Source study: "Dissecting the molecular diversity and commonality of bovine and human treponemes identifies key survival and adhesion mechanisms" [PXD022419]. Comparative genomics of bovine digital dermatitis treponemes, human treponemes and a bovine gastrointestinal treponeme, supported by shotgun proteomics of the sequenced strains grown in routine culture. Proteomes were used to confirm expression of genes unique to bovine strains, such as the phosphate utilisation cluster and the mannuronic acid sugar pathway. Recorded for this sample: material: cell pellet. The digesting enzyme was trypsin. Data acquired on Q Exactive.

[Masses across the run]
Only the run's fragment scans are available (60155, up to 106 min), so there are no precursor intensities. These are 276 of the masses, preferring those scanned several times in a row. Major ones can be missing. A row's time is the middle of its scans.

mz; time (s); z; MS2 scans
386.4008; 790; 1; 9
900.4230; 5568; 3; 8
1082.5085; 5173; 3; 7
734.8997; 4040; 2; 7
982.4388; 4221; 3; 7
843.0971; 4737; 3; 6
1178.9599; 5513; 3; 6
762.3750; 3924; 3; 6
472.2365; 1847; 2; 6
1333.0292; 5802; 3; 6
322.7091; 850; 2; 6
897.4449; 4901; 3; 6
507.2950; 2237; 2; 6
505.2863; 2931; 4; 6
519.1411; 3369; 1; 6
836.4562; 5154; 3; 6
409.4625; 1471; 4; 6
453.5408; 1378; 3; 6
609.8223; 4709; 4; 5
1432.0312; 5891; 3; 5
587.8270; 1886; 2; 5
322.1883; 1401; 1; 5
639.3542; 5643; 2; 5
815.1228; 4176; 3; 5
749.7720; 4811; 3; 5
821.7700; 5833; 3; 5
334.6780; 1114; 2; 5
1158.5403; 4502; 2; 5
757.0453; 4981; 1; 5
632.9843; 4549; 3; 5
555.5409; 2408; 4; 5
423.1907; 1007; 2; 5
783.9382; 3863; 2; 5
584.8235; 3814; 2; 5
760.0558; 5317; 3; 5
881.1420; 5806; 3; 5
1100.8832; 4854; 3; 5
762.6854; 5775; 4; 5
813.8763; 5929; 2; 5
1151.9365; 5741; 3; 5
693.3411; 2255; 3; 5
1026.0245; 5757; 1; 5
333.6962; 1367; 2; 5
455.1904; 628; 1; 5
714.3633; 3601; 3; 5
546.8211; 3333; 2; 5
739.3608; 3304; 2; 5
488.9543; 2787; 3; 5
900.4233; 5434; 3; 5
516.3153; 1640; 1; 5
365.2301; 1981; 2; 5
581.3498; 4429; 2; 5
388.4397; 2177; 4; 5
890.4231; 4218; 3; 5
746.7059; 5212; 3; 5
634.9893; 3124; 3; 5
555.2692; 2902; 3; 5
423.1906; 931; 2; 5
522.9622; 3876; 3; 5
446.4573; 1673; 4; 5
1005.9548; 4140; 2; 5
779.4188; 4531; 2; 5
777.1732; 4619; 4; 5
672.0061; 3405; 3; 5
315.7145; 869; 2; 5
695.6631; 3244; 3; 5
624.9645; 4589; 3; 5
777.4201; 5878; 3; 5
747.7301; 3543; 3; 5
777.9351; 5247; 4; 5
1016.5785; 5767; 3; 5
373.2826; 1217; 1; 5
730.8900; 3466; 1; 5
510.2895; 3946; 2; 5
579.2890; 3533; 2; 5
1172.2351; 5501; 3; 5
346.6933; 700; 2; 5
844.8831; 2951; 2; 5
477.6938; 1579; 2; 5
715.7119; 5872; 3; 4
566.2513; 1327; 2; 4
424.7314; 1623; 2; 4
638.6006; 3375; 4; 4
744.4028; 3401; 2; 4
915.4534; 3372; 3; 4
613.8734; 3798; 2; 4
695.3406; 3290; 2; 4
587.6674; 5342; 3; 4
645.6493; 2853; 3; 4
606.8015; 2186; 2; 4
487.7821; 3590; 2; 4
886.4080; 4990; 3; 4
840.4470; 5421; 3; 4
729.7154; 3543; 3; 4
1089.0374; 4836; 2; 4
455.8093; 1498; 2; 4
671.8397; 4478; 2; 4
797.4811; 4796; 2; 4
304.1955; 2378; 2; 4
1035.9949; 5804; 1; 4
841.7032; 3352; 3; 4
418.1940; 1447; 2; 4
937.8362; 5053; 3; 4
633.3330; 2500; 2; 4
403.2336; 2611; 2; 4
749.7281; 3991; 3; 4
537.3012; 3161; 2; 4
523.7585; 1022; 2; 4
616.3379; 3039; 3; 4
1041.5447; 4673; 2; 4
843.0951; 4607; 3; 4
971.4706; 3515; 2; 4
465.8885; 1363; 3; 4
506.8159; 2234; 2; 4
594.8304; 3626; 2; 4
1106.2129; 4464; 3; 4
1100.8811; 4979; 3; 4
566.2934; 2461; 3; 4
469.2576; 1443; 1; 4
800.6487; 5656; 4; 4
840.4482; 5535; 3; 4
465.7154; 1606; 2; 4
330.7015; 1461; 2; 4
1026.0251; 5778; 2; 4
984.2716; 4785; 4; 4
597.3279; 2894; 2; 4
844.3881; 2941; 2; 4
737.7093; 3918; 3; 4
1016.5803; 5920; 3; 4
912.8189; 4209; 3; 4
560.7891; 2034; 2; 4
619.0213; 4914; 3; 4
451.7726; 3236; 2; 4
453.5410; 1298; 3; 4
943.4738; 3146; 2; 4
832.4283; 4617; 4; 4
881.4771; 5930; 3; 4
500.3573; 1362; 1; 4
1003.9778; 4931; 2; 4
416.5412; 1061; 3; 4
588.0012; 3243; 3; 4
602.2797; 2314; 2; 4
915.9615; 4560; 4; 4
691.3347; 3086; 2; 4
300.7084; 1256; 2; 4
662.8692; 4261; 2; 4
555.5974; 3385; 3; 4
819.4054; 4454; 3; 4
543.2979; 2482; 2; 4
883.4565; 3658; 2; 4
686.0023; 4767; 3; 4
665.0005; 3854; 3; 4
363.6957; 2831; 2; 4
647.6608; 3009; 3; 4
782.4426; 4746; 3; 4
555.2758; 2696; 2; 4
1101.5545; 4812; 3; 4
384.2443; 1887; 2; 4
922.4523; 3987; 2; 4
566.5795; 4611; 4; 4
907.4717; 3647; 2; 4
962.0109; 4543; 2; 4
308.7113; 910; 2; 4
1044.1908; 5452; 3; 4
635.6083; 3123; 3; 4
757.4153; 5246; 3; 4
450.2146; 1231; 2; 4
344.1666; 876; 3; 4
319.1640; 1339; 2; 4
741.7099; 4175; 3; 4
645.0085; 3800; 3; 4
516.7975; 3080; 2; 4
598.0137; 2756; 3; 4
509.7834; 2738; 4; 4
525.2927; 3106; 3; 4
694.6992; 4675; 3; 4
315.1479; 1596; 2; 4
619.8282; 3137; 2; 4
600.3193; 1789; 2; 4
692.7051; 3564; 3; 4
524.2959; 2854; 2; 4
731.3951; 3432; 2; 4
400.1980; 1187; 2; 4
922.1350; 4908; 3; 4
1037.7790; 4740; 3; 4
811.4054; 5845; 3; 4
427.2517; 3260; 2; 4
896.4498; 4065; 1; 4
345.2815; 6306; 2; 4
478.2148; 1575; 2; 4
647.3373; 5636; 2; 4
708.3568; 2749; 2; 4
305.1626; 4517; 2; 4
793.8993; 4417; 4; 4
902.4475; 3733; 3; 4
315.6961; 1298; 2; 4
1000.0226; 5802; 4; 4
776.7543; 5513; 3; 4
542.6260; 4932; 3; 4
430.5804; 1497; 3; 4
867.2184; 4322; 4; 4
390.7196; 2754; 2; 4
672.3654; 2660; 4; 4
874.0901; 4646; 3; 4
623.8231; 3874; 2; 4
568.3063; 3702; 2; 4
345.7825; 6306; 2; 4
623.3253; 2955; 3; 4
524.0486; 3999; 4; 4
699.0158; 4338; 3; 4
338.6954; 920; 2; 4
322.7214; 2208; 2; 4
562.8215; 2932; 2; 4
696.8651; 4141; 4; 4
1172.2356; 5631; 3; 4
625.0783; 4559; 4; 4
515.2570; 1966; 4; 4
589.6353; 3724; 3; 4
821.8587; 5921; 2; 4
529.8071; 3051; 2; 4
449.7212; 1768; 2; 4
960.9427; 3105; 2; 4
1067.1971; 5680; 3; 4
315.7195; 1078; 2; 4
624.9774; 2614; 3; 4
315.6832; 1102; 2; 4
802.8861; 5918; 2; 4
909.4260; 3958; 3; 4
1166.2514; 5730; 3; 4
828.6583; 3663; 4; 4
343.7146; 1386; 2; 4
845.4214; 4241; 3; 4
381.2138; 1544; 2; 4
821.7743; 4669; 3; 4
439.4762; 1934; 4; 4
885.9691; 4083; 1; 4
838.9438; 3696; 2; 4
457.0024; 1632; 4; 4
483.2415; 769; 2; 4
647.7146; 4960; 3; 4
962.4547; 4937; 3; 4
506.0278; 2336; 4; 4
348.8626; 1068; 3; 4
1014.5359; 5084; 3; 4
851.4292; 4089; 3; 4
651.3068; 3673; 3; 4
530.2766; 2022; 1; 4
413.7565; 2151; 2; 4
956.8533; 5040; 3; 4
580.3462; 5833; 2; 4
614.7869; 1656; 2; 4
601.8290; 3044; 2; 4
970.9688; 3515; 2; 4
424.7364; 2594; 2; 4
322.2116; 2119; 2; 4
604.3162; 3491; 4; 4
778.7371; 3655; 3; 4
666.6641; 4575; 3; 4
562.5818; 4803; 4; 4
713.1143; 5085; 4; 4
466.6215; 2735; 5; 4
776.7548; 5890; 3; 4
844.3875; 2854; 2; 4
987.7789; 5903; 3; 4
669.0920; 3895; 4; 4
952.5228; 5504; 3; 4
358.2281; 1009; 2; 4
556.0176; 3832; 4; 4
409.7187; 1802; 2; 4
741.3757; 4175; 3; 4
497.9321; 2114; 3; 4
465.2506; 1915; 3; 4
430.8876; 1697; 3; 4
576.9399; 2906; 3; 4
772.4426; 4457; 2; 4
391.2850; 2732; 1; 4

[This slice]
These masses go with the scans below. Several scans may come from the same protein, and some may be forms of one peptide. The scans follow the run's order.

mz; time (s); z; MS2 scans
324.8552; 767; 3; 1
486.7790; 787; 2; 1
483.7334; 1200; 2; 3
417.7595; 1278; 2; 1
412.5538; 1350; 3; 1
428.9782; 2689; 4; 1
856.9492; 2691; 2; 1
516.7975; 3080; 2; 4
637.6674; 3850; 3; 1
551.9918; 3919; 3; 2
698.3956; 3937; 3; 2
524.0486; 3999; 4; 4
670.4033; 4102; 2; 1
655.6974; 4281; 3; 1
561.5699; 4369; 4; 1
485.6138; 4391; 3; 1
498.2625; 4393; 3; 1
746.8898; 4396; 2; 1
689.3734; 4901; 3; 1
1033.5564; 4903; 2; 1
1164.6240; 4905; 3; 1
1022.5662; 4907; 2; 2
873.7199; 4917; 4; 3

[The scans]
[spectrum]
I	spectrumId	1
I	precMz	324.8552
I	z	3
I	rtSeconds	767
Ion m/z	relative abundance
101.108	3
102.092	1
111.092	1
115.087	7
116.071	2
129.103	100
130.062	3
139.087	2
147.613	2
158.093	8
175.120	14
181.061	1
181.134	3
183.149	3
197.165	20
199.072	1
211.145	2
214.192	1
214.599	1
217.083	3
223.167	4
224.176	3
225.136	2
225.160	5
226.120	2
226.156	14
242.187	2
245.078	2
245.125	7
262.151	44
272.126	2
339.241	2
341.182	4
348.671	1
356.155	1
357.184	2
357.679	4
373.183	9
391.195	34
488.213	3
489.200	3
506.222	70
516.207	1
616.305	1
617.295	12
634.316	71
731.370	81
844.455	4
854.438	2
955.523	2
Sequence: KLPKDESR (prob. 0.99)
Peak labels:
101.108 a1
158.093 y1-NH3
175.120 y1
183.149 int. LP-CO
199.072 int. ES-H2O
211.145 int. LP
214.192 a2
217.083 int. ES
224.176 b2-H2O
225.160 b2-NH3
226.156 int. PK
242.187 b2
245.078 int. DE
245.125 y2-NH3
262.151 y2
339.241 b3
341.182 int. PKD
357.184 y6-H2O^2
357.679 y6-NH3^2
373.183 y3-H2O
391.195 y3
488.213 y4-H2O
489.200 y4-NH3
506.222 y4
616.305 y5-H2O
617.295 y5-NH3
634.316 y5
731.370 y6
844.455 y7

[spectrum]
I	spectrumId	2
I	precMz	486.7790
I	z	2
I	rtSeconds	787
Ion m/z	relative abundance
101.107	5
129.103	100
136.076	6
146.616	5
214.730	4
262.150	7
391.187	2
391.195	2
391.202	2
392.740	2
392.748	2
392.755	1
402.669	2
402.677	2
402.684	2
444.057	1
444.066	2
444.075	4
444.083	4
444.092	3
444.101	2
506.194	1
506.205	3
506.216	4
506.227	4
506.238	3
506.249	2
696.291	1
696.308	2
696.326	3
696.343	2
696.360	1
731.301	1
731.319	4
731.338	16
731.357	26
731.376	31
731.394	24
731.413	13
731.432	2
Same neutral mass as scan 1, at another charge and at about the same time. Recurring here: that scan's y2, y3, y4 and y6.
Sequence: KLPKDESR (prob. 0.98)
Peak labels:
101.107 a1
262.150 y2
391.195 y3
391.202 b7-NH3^2
506.216 y4
731.376 y6

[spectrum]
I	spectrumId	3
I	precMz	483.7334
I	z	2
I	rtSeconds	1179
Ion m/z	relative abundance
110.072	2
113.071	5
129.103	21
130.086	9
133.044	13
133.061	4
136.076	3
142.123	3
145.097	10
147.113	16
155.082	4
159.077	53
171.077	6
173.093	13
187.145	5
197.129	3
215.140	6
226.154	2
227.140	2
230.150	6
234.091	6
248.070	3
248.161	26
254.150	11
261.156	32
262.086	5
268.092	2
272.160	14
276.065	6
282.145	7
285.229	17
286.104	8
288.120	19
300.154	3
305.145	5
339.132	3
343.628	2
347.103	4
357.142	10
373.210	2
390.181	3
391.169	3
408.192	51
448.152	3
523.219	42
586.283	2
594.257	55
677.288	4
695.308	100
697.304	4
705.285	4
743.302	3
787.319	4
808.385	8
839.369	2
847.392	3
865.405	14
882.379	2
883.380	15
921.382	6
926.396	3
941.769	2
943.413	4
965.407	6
Sequence: TGLTADC[+57.0215]TK (prob. 0.99)
Peak labels:
129.103 y1-H2O
130.086 y1-NH3
133.044 immonium C(cam)
145.097 int. TA-CO
147.113 y1
155.082 int. TA-H2O
159.077 b2
173.093 int. TA
187.145 int. LT-CO
197.129 int. LT-H2O
215.140 int. LT
230.150 y2-H2O
234.091 int. C[+57.0215]T-CO
248.070 int. DC[+57.0215]-CO
248.161 y2
254.150 b3-H2O
262.086 int. C[+57.0215]T
272.160 b3
276.065 int. DC[+57.0215]
288.120 int. TAD
347.103 int. ADC[+57.0215]
373.210 b4
390.181 y3-H2O
391.169 y3-NH3
408.192 y3
448.152 int. TADC[+57.0215]
523.219 y4
594.257 y5
677.288 y6-H2O
695.308 y6
808.385 y7
847.392 y8-H2O
865.405 y8

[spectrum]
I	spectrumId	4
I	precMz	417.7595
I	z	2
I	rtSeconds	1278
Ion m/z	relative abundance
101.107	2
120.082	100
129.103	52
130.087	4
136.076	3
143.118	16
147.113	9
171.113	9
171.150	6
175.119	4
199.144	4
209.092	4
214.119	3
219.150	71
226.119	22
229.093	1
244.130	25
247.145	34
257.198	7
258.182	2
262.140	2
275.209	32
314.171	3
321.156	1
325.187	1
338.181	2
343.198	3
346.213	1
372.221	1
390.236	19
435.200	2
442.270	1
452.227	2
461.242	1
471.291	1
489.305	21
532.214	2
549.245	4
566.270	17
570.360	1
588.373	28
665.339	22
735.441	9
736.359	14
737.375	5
Sequence: VFVVDKK (prob. 0.99)
Peak labels:
101.107 immonium K
120.082 immonium F
129.103 y1-H2O
130.087 y1-NH3
147.113 y1
171.150 int. VV-CO
199.144 int. VV
219.150 a2
244.130 int. DK
247.145 b2
257.198 y2-H2O
258.182 y2-NH3
275.209 y2
314.171 int. VVD
343.198 int. VDK
346.213 b3
372.221 y3-H2O
390.236 y3
442.270 int. VVDK
461.242 int. FVVD
471.291 y4-H2O
489.305 y4
570.360 y5-H2O
588.373 y5
735.441 y6

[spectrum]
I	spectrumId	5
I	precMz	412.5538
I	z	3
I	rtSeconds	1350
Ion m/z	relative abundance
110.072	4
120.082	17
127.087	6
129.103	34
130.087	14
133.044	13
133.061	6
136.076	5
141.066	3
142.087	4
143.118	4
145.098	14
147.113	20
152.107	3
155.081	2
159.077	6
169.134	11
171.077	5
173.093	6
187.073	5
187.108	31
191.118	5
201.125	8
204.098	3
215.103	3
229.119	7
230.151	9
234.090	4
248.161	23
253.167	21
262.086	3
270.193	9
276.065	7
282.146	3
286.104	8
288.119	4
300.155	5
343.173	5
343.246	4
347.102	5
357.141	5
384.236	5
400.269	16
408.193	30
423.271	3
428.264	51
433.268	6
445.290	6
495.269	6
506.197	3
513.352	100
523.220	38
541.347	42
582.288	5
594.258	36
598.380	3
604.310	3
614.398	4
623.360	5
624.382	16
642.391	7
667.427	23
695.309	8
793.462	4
Against scan 3, this peptide measures about 269.19 Da heavier. Recurring here: scan 3's y1, y2, y3, y4, y5 and y6. Moved by the same mass: that scan's b2 to 428.264 (b4 here), b3 to 541.347 (b5 here), b4 to 642.391 (b6 here).
Sequence: LRTGLTADC[+57.0215]TK (prob. 0.99)
Peak labels:
127.087 b2-NH3^2
129.103 y1-H2O
130.087 y1-NH3
133.044 immonium C(cam)
141.066 int. TG-H2O
145.098 int. TA-CO
147.113 y1
155.081 int. TA-H2O
159.077 int. TG
173.093 int. TA
187.073 int. AD
230.151 y2-H2O
234.090 int. C[+57.0215]T-CO
248.161 y2
253.167 b2-NH3
262.086 int. C[+57.0215]T
270.193 b2
276.065 int. DC[+57.0215]
288.119 int. TAD
343.246 a3
347.102 int. ADC[+57.0215]
400.269 a4
408.193 y3
428.264 b4
506.197 y4-NH3
513.352 a5
523.220 y4
541.347 b5
594.258 y5
614.398 a6
624.382 b6-H2O
642.391 b6
695.309 y6

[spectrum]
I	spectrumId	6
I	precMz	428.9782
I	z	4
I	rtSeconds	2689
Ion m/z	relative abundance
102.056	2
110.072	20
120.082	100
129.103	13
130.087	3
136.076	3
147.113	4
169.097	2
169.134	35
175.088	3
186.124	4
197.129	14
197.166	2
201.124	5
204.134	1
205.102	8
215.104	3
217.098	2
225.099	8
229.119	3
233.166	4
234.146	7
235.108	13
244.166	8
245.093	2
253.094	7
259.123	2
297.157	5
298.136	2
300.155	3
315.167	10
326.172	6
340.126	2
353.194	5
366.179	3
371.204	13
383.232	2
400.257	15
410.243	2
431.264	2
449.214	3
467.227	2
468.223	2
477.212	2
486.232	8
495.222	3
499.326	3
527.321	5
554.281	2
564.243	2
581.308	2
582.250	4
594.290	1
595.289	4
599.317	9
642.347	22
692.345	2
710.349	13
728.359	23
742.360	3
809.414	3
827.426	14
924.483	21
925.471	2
Sequence: KGEIVDFPVEIDHSK (prob. 0.99)
Peak labels:
102.056 immonium E
110.072 immonium H
120.082 immonium F
129.103 y1-H2O
130.087 y1-NH3
147.113 y1
169.097 b2-NH3
169.134 int. PV-CO
186.124 b2
197.129 int. PV
201.124 int. VE-CO
215.104 int. VD
225.099 int. HS
229.119 int. VE
234.146 y2
235.108 y4-NH3^2
253.094 int. DH
297.157 b3-H2O
300.155 int. GEI
315.167 b3
326.172 int. PVE
340.126 int. DHS
353.194 y3-H2O
366.179 int. IDH
371.204 y3
410.243 b4-H2O
468.223 y4-H2O
486.232 y4
495.222 int. EIDH
499.326 a5
527.321 b5
554.281 int. PVEID
581.308 y5-H2O
599.317 y5
642.347 b6
710.349 y6-H2O
728.359 y6
809.414 y7-H2O
827.426 y7
924.483 y8

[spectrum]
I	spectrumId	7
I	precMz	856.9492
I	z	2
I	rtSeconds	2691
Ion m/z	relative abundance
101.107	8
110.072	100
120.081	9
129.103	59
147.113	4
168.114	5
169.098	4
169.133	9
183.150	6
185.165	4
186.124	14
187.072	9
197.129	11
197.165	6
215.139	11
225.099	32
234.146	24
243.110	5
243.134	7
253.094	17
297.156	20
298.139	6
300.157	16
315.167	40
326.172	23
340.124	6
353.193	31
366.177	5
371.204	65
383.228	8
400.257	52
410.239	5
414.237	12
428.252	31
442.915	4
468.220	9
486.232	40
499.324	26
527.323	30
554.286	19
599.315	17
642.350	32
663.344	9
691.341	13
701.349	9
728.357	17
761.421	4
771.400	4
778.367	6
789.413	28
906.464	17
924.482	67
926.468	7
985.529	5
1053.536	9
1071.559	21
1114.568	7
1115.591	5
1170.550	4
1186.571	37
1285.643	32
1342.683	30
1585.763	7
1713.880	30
The same neutral mass as scan 6, in a different charge state and at about the same time. The peaks in common include scan 6's b6, y1, y2, y3, y4, y5, y6 and y8.
Sequence: KGEIVDFPVEIDHSK (prob. 0.99)
Peak labels:
101.107 a1
110.072 immonium H
120.081 immonium F
129.103 y1-H2O
147.113 y1
168.114 b2-H2O
169.098 b2-NH3
169.133 int. PV-CO
186.124 b2
187.072 int. GE
197.129 int. PV
215.139 int. EI-CO
225.099 int. HS
234.146 y2
243.134 int. EI
253.094 int. DH
297.156 b3-H2O
298.139 b3-NH3
300.157 int. GEI
315.167 b3
326.172 int. PVE
340.124 int. DHS
353.193 y3-H2O
366.177 int. IDH
371.204 y3
400.257 a4
410.239 b4-H2O
428.252 b4
468.220 y4-H2O
486.232 y4
499.324 a5
527.323 b5
554.286 int. PVEID
599.315 y5
642.350 b6
663.344 b12-NH3^2
691.341 int. PVEIDH
728.357 y6
761.421 a7
771.400 b7-H2O
789.413 b7
906.464 y8-H2O
924.482 y8
985.529 b9
1053.536 y9-H2O
1071.559 y9
1114.568 b10
1186.571 y10
1285.643 y11
1342.683 b12

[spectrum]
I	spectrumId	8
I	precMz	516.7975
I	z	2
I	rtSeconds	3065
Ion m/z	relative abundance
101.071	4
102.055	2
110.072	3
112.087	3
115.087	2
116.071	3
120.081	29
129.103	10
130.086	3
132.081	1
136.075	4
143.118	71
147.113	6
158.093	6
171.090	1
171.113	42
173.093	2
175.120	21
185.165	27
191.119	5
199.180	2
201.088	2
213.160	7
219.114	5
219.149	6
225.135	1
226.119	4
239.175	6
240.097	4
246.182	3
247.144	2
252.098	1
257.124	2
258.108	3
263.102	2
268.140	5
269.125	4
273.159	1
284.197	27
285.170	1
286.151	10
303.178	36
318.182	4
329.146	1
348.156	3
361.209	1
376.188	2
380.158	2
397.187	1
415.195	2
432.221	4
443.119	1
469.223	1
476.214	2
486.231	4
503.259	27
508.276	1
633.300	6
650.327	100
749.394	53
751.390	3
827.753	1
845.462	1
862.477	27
Sequence: GILVFAEQR (prob. 0.99)
Peak labels:
101.071 immonium Q
102.055 immonium E
112.087 immonium R-NH3
120.081 immonium F
143.118 a2
158.093 y1-NH3
171.113 b2
173.093 int. AE-CO
175.120 y1
185.165 int. LV-CO
191.119 int. FA-CO
201.088 int. AE
213.160 int. LV
219.114 int. FA
219.149 int. VF-CO
240.097 int. EQ-H2O
247.144 int. VF
258.108 int. EQ
284.197 b3
285.170 y2-H2O
286.151 y2-NH3
303.178 y2
318.182 int. VFA
329.146 int. AEQ
348.156 int. FAE
415.195 y3-NH3
432.221 y3
476.214 int. FAEQ
486.231 y4-NH3
503.259 y4
633.300 y5-NH3
650.327 y5
749.394 y6
862.477 y7

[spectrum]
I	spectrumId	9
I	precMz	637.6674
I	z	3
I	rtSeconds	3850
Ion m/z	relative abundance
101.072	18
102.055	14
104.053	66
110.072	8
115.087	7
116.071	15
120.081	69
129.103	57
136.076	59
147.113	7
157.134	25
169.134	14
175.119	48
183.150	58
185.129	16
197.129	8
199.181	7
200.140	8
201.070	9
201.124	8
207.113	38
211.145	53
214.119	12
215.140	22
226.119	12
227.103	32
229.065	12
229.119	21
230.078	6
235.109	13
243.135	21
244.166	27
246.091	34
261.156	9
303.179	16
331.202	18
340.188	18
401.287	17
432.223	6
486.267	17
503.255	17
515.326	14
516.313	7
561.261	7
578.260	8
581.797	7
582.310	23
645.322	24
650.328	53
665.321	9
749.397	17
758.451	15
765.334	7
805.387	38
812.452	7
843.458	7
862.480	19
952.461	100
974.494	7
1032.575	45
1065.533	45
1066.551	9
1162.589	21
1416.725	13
Against scan 8, the neutral mass is about 878.40 Da heavier. The peaks in common include scan 8's y1, y2, y3, y4, y5, y6 and y7. Shifted by that mass: that scan's b3 to 1162.589 (b10 here).
Sequence: MNINDYKGILVFAEQR (prob. 0.99)
Peak labels:
101.072 immonium Q
102.055 immonium E
104.053 immonium M
120.081 immonium F
136.076 immonium Y
175.119 y1
229.065 b2-NH3
246.091 b2
303.179 y2
432.223 y3
503.255 y4
581.797 b10^2
650.328 y5
749.397 y6
862.480 y7
1032.575 y9
1162.589 b10
Further peaks fit a co-eluting peptide: LPLFC[+57.0215]EDLIR/2 at m/z 638.34, with b2 211.145, y3 401.287, y4 516.313, y6 805.387, y7 952.461

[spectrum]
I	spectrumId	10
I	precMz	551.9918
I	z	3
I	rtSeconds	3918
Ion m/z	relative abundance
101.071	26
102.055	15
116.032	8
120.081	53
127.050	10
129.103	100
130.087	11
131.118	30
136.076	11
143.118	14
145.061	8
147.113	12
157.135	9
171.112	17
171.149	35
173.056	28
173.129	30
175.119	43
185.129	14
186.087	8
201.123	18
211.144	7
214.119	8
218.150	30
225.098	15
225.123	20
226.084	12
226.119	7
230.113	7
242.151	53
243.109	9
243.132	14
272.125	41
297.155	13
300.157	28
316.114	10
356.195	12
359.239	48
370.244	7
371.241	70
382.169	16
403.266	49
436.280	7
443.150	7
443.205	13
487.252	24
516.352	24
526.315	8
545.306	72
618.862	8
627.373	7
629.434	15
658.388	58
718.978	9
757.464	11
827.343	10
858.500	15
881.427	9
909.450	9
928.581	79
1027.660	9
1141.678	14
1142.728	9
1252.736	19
Sequence: DGVLQNVGLELLGKAK (prob. 0.99)
Peak labels:
101.071 immonium Q
102.055 immonium E
129.103 y1-H2O
130.087 y1-NH3
145.061 a2
147.113 y1
173.056 b2
201.123 y2-NH3
218.150 y2
272.125 b3
300.157 int. GLE
356.195 int. LQN
370.244 int. LGKA
403.266 y4
436.280 y8^2
516.352 y5
629.434 y6
928.581 y9
1027.660 y10
1141.678 y11
1252.736 y12-NH3
Further peaks fit a co-eluting peptide: VVGQDEAVTVIADAIR/3 at m/z 552.64, with y1 175.119, y3 359.239, y5 545.306, y6 658.388, y8 858.500

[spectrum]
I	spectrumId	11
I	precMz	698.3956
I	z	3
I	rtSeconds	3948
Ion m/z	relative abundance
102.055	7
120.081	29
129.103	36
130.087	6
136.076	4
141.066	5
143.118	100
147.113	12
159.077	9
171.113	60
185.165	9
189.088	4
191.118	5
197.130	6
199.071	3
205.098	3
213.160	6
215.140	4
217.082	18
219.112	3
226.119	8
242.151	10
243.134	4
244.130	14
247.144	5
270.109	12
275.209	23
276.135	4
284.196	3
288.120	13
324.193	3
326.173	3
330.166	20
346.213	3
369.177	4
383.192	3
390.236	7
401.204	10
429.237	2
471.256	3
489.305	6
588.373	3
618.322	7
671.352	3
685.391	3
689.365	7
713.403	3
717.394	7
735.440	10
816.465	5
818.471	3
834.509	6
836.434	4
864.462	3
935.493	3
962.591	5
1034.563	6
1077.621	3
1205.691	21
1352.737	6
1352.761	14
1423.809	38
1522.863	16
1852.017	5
Relative to scan 4, the neutral mass is about 1258.66 Da heavier. Shared peaks include scan 4's y1, y2, y3, y4, y5 and y6.
Sequence: GLASELVAFGADKVFVVDKK (prob. 0.99)
Peak labels:
102.055 immonium E
120.081 immonium F
129.103 y1-H2O
130.087 y1-NH3
141.066 int. AS-H2O
143.118 a2
147.113 y1
159.077 int. AS
171.113 b2
185.165 int. LV-CO
189.088 int. SE-CO
191.118 int. AF-CO
199.071 int. SE-H2O
205.098 int. FG
213.160 int. LV
215.140 int. EL-CO
217.082 int. SE
219.112 int. AF
242.151 b3
243.134 int. EL
244.130 int. DK
247.144 int. VF
270.109 int. ASE-H2O
275.209 y2
276.135 int. AFG
284.196 int. LVA
288.120 int. ASE
330.166 int. SEL
346.213 int. VFV
390.236 y3
401.204 int. LASE
429.237 int. SELV
489.305 y4
588.373 y5
671.352 b14-NH3^2
735.440 y6
818.471 y15^2
834.509 y7
1077.621 y9
1205.691 y11
1352.761 y12
1423.809 y13
1522.863 y14
1852.017 y17

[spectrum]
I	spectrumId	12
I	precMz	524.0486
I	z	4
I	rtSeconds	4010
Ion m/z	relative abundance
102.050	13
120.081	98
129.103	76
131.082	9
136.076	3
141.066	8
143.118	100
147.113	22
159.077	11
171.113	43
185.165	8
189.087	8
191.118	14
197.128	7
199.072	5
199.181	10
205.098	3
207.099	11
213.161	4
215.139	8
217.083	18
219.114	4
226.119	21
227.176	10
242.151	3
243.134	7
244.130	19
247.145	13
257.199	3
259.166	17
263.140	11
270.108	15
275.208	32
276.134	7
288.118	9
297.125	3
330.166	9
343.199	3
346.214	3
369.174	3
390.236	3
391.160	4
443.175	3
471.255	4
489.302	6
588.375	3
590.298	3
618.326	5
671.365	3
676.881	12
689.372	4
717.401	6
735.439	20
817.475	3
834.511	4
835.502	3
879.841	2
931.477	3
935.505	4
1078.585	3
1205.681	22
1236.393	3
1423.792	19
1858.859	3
The same neutral mass as scan 11, in a different charge state. The peaks in common include scan 11's y2, y3, y4, y5, y6, y7, y11 and y13.
Sequence: GLASELVAFGADKVFVVDKK (prob. 0.99)
Peak labels:
120.081 immonium F
129.103 y1-H2O
131.082 int. AS-CO
141.066 int. AS-H2O
143.118 a2
147.113 y1
159.077 int. AS
171.113 b2
185.165 int. LV-CO
189.087 int. SE-CO
191.118 int. AF-CO
199.072 int. SE-H2O
205.098 int. FG
213.161 int. LV
215.139 int. EL-CO
217.083 int. SE
219.114 int. AF
242.151 b3
243.134 int. EL
244.130 int. DK
247.145 int. VF
257.199 y2-H2O
270.108 int. ASE-H2O
275.208 y2
276.134 int. AFG
288.118 int. ASE
330.166 int. SEL
343.199 int. DKV
346.214 int. VFV
390.236 y3
391.160 int. FGAD
489.302 y4
588.375 y5
671.365 b14-NH3^2
676.881 y12^2
735.439 y6
817.475 y7-NH3
834.511 y7
1205.681 y11
1423.792 y13

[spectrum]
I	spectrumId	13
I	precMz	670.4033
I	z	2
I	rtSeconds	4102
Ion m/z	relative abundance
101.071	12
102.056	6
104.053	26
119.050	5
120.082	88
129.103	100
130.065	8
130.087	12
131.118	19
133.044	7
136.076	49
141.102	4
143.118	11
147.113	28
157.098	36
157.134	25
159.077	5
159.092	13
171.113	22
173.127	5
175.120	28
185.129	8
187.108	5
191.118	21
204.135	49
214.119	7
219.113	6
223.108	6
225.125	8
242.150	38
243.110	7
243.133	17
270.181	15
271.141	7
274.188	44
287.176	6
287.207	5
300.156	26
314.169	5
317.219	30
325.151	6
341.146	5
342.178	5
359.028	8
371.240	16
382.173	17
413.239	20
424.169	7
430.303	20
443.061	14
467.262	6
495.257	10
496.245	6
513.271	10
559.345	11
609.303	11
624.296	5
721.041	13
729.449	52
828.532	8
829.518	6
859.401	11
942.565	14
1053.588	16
Sequence: GVLQNVGLELLGK (prob. 0.99)
Peak labels:
101.071 immonium Q
102.056 immonium E
129.103 a2
130.087 y1-NH3
147.113 y1
157.098 b2
187.108 y2-NH3
204.135 y2
270.181 b3
271.141 int. NVG
300.156 int. GLE
317.219 y3
342.178 int. QNV
413.239 int. GLEL
430.303 y4
495.257 b5-NH3
559.345 y5
729.449 y7
942.565 y9
1053.588 y10-NH3

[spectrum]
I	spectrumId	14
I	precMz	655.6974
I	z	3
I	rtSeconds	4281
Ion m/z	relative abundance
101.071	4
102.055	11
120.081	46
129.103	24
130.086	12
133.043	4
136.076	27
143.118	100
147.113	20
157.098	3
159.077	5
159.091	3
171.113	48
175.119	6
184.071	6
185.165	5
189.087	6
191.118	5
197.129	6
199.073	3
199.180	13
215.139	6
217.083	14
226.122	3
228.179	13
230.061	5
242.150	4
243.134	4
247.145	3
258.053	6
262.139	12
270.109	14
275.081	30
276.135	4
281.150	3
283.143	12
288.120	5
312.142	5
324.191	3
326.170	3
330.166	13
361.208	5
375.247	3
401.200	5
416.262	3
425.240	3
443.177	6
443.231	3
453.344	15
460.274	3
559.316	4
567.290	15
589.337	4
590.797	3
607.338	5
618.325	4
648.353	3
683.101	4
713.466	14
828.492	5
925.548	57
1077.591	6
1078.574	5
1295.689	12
Against scan 11, this peptide measures about 128.09 Da lighter. Recurring here: that scan's b2, b3 and y1. Moved by the same mass: that scan's y3 to 262.139 (y2 here), y4 to 361.208 (y3 here), y5 to 460.274 (y4 here), y6 to 607.338 (y5 here), y11 to 1077.591 (y10 here).
Sequence: GLASELVAFGADKVFVVDK (prob. 0.99)
Peak labels:
102.055 immonium E
120.081 immonium F
129.103 y1-H2O
130.086 y1-NH3
143.118 a2
147.113 y1
171.113 b2
242.150 b3
262.139 y2
270.109 int. ASE-H2O
276.135 int. AFG
288.120 int. ASE
330.166 int. SEL
361.208 y3
401.200 int. LASE
460.274 y4
589.337 y5-H2O
607.338 y5
648.353 y12^2
1077.591 y10
1295.689 y12

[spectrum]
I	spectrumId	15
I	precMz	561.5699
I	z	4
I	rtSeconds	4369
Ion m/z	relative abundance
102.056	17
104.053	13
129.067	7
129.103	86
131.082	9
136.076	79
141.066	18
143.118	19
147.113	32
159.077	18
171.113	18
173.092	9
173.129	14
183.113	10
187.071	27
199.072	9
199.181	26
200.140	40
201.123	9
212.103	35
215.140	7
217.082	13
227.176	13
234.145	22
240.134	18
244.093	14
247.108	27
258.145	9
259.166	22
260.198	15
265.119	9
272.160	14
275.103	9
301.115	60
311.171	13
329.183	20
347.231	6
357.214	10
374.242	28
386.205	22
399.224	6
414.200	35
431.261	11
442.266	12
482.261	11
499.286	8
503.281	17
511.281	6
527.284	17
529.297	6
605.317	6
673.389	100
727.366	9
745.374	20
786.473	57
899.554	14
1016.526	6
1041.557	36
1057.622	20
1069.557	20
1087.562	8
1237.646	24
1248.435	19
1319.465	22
Sequence: AKELSESLGTAVSAILLGENIK (prob. 0.99)
Peak labels:
102.056 immonium E
129.103 y1-H2O
147.113 y1
183.113 b2-NH3
200.140 b2
240.134 int. SLG-H2O
258.145 int. SLG
260.198 y2
272.160 int. LGT
301.115 int. GEN
311.171 b3-H2O
329.183 b3
357.214 y3-NH3
374.242 y3
414.200 int. LGEN
442.266 b4
503.281 y4
529.297 b5
673.389 y6
727.366 b7-H2O
745.374 b7
786.473 y7
899.554 y8
1016.526 b10
1057.622 y10
1069.557 b11-H2O
1087.562 b11

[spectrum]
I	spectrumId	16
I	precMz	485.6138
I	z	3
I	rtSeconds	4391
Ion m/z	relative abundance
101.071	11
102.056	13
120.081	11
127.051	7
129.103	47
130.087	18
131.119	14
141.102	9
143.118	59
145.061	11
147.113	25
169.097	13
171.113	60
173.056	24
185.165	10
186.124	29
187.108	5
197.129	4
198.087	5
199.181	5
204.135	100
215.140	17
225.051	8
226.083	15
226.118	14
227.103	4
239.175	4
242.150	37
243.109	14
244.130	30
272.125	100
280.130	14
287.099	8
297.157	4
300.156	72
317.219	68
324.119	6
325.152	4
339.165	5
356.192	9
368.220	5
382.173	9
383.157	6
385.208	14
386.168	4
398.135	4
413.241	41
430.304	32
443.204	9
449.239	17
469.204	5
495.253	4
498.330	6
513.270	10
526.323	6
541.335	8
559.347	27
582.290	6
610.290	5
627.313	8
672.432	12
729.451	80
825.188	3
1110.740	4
Against scan 13, this peptide measures about 115.03 Da heavier. Recurring here: that scan's y1, y2, y3, y4, y5 and y7. Shifted by that mass: scan 13's b2 to 272.125 (b3 here), b3 to 385.208 (b4 here).
Sequence: DGVLQNVGLELLGK (prob. 0.99)
Peak labels:
101.071 immonium Q
102.056 immonium E
129.103 y1-H2O
130.087 y1-NH3
143.118 int. GL-CO
145.061 a2
147.113 y1
171.113 int. GL
173.056 b2
186.124 y2-H2O
187.108 y2-NH3
204.135 y2
242.150 int. LQ
243.109 int. QN
244.130 a3
272.125 b3
300.156 int. GLE
317.219 y3
356.192 int. LQN
385.208 b4
413.241 int. GLEL
430.304 y4
495.253 b5-H2O
513.270 b5
541.335 y5-H2O
559.347 y5
610.290 b6-NH3
627.313 b6
672.432 y6
729.451 y7

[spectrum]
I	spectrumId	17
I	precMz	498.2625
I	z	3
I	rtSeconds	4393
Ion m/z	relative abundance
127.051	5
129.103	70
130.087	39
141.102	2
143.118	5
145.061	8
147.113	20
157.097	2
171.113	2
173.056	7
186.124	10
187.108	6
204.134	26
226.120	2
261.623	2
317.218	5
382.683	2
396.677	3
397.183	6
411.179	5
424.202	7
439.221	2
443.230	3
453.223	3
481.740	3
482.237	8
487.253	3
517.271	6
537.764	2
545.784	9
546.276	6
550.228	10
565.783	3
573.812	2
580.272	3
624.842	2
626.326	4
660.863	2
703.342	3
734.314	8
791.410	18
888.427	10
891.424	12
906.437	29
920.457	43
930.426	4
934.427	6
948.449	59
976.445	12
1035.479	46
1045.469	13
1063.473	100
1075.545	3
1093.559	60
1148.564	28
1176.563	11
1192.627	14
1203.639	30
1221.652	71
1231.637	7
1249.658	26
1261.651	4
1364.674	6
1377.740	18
Compared with scan 16, the neutral mass is about 37.95 Da heavier. The peaks in common include that scan's b2, y1, y2 and y3.
Sequence: DGVLQNVGLELLGK with a calcium ion in place of two protons (+37.947 Da) (unlocalised) (prob. 0.90)
Peak labels:
129.103 y1-H2O
130.087 y1-NH3
143.118 int. GL-CO
145.061 a2
147.113 y1
157.097 int. GV
171.113 int. GL
173.056 b2
186.124 y2-H2O
187.108 y2-NH3
204.134 y2
317.218 y3
545.784 y10-H2O^2
546.276 y10-NH3^2
660.863 y12^2
1035.479 a10
1045.469 b10-H2O
1063.473 b10
1148.564 a11
1176.563 b11
1203.639 y11-H2O
1221.652 y11
1377.740 y13

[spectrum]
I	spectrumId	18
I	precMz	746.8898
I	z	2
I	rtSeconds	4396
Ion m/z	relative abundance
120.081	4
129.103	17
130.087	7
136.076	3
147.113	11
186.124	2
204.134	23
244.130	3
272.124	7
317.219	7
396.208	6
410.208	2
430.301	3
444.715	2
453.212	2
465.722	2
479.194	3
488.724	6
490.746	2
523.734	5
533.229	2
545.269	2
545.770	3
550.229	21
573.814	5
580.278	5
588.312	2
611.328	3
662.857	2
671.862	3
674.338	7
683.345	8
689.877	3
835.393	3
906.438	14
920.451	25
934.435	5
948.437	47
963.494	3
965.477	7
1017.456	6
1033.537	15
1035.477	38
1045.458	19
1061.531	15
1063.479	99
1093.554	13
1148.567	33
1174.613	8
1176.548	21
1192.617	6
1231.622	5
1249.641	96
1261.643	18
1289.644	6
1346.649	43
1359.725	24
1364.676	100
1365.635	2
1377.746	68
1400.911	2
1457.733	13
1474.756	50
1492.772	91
The same neutral mass and time as scan 17, whose b10, b11, y2, y3 and y13 recur. So it is probably the same peptide, though this scan can't settle it alone.
Sequence: no confident match

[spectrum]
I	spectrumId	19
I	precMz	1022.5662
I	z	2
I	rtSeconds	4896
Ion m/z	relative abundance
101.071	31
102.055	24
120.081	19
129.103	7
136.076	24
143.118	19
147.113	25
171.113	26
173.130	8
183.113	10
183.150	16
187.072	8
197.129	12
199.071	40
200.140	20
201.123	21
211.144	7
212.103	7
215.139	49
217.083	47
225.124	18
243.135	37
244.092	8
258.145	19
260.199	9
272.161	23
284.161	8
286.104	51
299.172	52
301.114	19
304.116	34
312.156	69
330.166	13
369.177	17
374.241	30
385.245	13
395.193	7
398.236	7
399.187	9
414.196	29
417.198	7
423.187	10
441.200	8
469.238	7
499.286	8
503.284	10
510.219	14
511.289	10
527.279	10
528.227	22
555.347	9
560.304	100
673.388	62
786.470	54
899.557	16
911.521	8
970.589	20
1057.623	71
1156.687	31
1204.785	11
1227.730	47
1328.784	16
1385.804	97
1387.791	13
Compared with scan 15, the neutral mass is about 199.13 Da lighter. Shared peaks include scan 15's y1, y2, y3, y4, y6, y7, y8 and y10. Moved by the same mass: that scan's b4 to 243.135 (b2 here), b5 to 330.166 (b3 here).
Sequence: ELSESLGTAVSAILLGENIK (prob. 0.99)
Peak labels:
102.055 a1
129.103 y1-H2O
143.118 int. LG-CO
147.113 y1
171.113 int. LG
173.130 int. LS-CO
183.113 int. LS-H2O
187.072 int. GE
199.071 int. SE-H2O
201.123 int. LS
215.139 a2
217.083 int. SE
225.124 b2-H2O
243.135 b2
244.092 int. EN
258.145 int. SLG
260.199 y2
272.161 int. LGT
286.104 int. SES-H2O
301.114 int. GEN
304.116 int. SES
312.156 b3-H2O
330.166 b3
374.241 y3
385.245 int. SAIL
414.196 int. LGEN
417.198 int. LSES
441.200 b4-H2O
503.284 y4
528.227 b5-H2O
560.304 y5
673.388 y6
786.470 y7
899.557 y8
970.589 y9
1057.623 y10
1156.687 y11
1227.730 y12
1328.784 y13
1385.804 y14

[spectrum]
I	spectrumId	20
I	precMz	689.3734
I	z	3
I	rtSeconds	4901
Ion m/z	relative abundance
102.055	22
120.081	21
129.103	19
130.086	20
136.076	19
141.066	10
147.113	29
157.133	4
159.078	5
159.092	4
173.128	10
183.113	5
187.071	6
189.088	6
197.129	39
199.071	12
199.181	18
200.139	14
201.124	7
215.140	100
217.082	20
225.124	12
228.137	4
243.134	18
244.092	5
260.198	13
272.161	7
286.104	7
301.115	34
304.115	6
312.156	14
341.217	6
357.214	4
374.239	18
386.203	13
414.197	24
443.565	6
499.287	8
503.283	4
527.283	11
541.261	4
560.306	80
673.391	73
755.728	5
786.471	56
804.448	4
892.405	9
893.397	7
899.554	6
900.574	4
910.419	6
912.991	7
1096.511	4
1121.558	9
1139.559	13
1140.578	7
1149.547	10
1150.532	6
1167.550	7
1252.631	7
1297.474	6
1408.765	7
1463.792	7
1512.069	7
Compared with scan 19, this peptide measures about 21.98 Da heavier. The peaks in common include scan 19's y1, y2, y3, y4, y5, y6, y7 and y8.
Sequence: ELSESLGTAVSAILLGENIK + a sodium ion in place of a proton (+21.982 Da) (site open) (prob. 0.90)
Peak labels:
102.055 a1
129.103 y1-H2O
130.086 y1-NH3
141.066 int. GT-H2O
147.113 y1
159.078 int. GT
173.128 int. LS-CO
183.113 int. LS-H2O
187.071 int. GE
200.139 int. NI-CO
201.124 int. LS
215.140 a2
225.124 b2-H2O
228.137 int. NI
243.134 b2
244.092 int. EN
260.198 y2
272.161 int. LGT
301.115 int. GEN
312.156 b3-H2O
357.214 y3-NH3
374.239 y3
414.197 int. LGEN
503.283 y4
560.306 y5
673.391 y6
786.471 y7
892.405 b9-H2O
899.554 y8
910.419 b9
1096.511 b11
1139.559 a12
1149.547 b12-H2O
1167.550 b12

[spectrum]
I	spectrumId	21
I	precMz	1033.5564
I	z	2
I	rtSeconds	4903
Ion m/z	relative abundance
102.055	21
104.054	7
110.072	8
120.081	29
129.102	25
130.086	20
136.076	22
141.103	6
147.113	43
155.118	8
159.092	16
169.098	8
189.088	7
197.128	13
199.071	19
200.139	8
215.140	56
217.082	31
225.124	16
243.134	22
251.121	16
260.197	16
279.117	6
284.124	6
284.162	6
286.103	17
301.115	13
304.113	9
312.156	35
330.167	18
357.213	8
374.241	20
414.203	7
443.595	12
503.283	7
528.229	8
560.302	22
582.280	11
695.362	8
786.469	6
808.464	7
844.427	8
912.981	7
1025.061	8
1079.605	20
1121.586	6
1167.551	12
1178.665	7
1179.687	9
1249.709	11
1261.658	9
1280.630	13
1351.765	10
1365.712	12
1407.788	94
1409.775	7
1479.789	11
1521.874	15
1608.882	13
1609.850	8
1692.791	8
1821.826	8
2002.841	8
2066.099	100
Sequence: none found

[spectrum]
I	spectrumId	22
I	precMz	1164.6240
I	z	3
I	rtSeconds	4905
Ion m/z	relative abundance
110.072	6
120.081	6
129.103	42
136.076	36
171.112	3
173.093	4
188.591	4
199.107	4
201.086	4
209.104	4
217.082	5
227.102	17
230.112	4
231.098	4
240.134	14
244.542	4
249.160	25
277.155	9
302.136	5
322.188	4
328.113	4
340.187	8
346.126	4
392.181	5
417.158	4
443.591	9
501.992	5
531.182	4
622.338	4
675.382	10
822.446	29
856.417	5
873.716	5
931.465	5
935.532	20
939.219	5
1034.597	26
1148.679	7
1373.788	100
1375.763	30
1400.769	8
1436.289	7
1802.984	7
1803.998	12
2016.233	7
Sequence: LYDTEAYTQALHAVITAEKPEIVLFGATTLGR (prob. 0.90)
Peak labels:
110.072 immonium H
120.081 immonium F
136.076 immonium Y
171.112 int. AV
173.093 int. TA
199.107 int. PE-CO
201.086 int. EA
209.104 int. HA
217.082 int. DT
227.102 int. PE
230.112 int. TQ
231.098 int. TE
249.160 a2
277.155 b2
302.136 int. TEA
322.188 int. ALH
328.113 int. DTE-H2O
340.187 int. PEI
346.126 int. DTE
392.181 b3
417.158 int. DTEA
675.382 y7
822.446 y8
931.465 b17^2
935.532 y9
1034.597 y10
1373.788 y13
1802.984 y17
1803.998 y17 isotope

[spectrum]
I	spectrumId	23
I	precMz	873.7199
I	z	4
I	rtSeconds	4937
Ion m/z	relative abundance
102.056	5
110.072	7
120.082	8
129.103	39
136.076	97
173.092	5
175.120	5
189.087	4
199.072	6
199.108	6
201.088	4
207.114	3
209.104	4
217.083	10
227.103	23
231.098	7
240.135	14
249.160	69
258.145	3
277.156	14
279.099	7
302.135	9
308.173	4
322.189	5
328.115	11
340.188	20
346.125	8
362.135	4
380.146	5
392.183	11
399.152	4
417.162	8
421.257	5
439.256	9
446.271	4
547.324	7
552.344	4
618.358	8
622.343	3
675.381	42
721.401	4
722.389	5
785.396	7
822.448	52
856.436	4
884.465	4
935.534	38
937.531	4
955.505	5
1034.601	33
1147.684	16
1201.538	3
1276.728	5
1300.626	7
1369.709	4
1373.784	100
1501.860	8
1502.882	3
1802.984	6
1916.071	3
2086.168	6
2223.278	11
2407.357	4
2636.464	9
Same neutral mass as scan 22, in a different charge state. Shared peaks include that scan's b2, b3, y7, y8, y9, y10, y13 and y17.
Sequence: LYDTEAYTQALHAVITAEKPEIVLFGATTLGR (prob. 0.99)
Peak labels:
102.056 immonium E
110.072 immonium H
120.082 immonium F
136.076 immonium Y
173.092 int. TA
175.120 y1
189.087 int. DT-CO
199.072 int. DT-H2O
199.108 int. PE-CO
201.088 int. EA
209.104 int. HA
217.083 int. DT
227.103 int. PE
231.098 int. TE
240.135 int. EK-H2O
249.160 a2
258.145 int. EK
277.156 b2
279.099 int. YD
302.135 int. TEA
308.173 int. HAV
322.189 int. ALH
328.115 int. DTE-H2O
340.188 int. PEI
346.125 int. DTE
362.135 int. YDT-H2O
380.146 int. YDT
392.183 b3
417.162 int. DTEA
421.257 int. LHAV
439.256 int. PEIV
446.271 y4
547.324 y5
618.358 y6
675.381 y7
822.448 y8
935.534 y9
1034.601 y10
1147.684 y11
1276.728 y12
1373.784 y13
1501.860 y14
1802.984 y17
1916.071 y18
2086.168 y20
2223.278 y21
2407.357 y23
2636.464 y25

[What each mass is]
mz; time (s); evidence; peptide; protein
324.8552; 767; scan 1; KLPKDESR; etfA
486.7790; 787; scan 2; KLPKDESR; etfA
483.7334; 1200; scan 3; TGLTADC[+57.0215]TK; etfA
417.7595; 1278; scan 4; VFVVDKK; etfA
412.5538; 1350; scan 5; LRTGLTADC[+57.0215]TK; etfA
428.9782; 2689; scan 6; KGEIVDFPVEIDHSK; etfA
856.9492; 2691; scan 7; KGEIVDFPVEIDHSK; etfA
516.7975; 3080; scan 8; GILVFAEQR; etfA
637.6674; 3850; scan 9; MNINDYKGILVFAEQR; etfA
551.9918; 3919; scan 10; DGVLQNVGLELLGKAK; etfA
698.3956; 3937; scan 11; GLASELVAFGADKVFVVDKK; etfA
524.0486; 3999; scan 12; GLASELVAFGADKVFVVDKK; etfA
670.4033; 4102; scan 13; GVLQNVGLELLGK; etfA
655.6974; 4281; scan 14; GLASELVAFGADKVFVVDK; etfA
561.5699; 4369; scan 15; AKELSESLGTAVSAILLGENIK; etfA
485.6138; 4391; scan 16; DGVLQNVGLELLGK; etfA
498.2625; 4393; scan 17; DGVLQNVGLELLGK with a calcium ion in place of two protons (+37.947 Da); the site is not settled; etfA
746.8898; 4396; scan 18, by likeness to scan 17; DGVLQNVGLELLGK plus a calcium ion in place of two protons (+37.947 Da), site not determined; etfA
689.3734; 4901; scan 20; ELSESLGTAVSAILLGENIK + a sodium ion in place of a proton (+21.982 Da) (site open); etfA
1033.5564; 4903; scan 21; no label; -
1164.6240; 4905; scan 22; LYDTEAYTQALHAVITAEKPEIVLFGATTLGR; etfA
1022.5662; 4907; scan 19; ELSESLGTAVSAILLGENIK; etfA
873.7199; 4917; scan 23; LYDTEAYTQALHAVITAEKPEIVLFGATTLGR; etfA

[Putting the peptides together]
- Scans 1, 2, 3, 4, 5, 6, 7, 8, 9, 10, 11, 12, 13, 14, 15, 16, 17, 19, 20, 22 and 23: 15 peptides of Electron transfer flavoprotein subunit alpha (etfA, A0A0B7GWC8, Treponema phagedenis). These scans cover residues 1-72, 76-107, 117-127 and 170-192 of its 335 residues.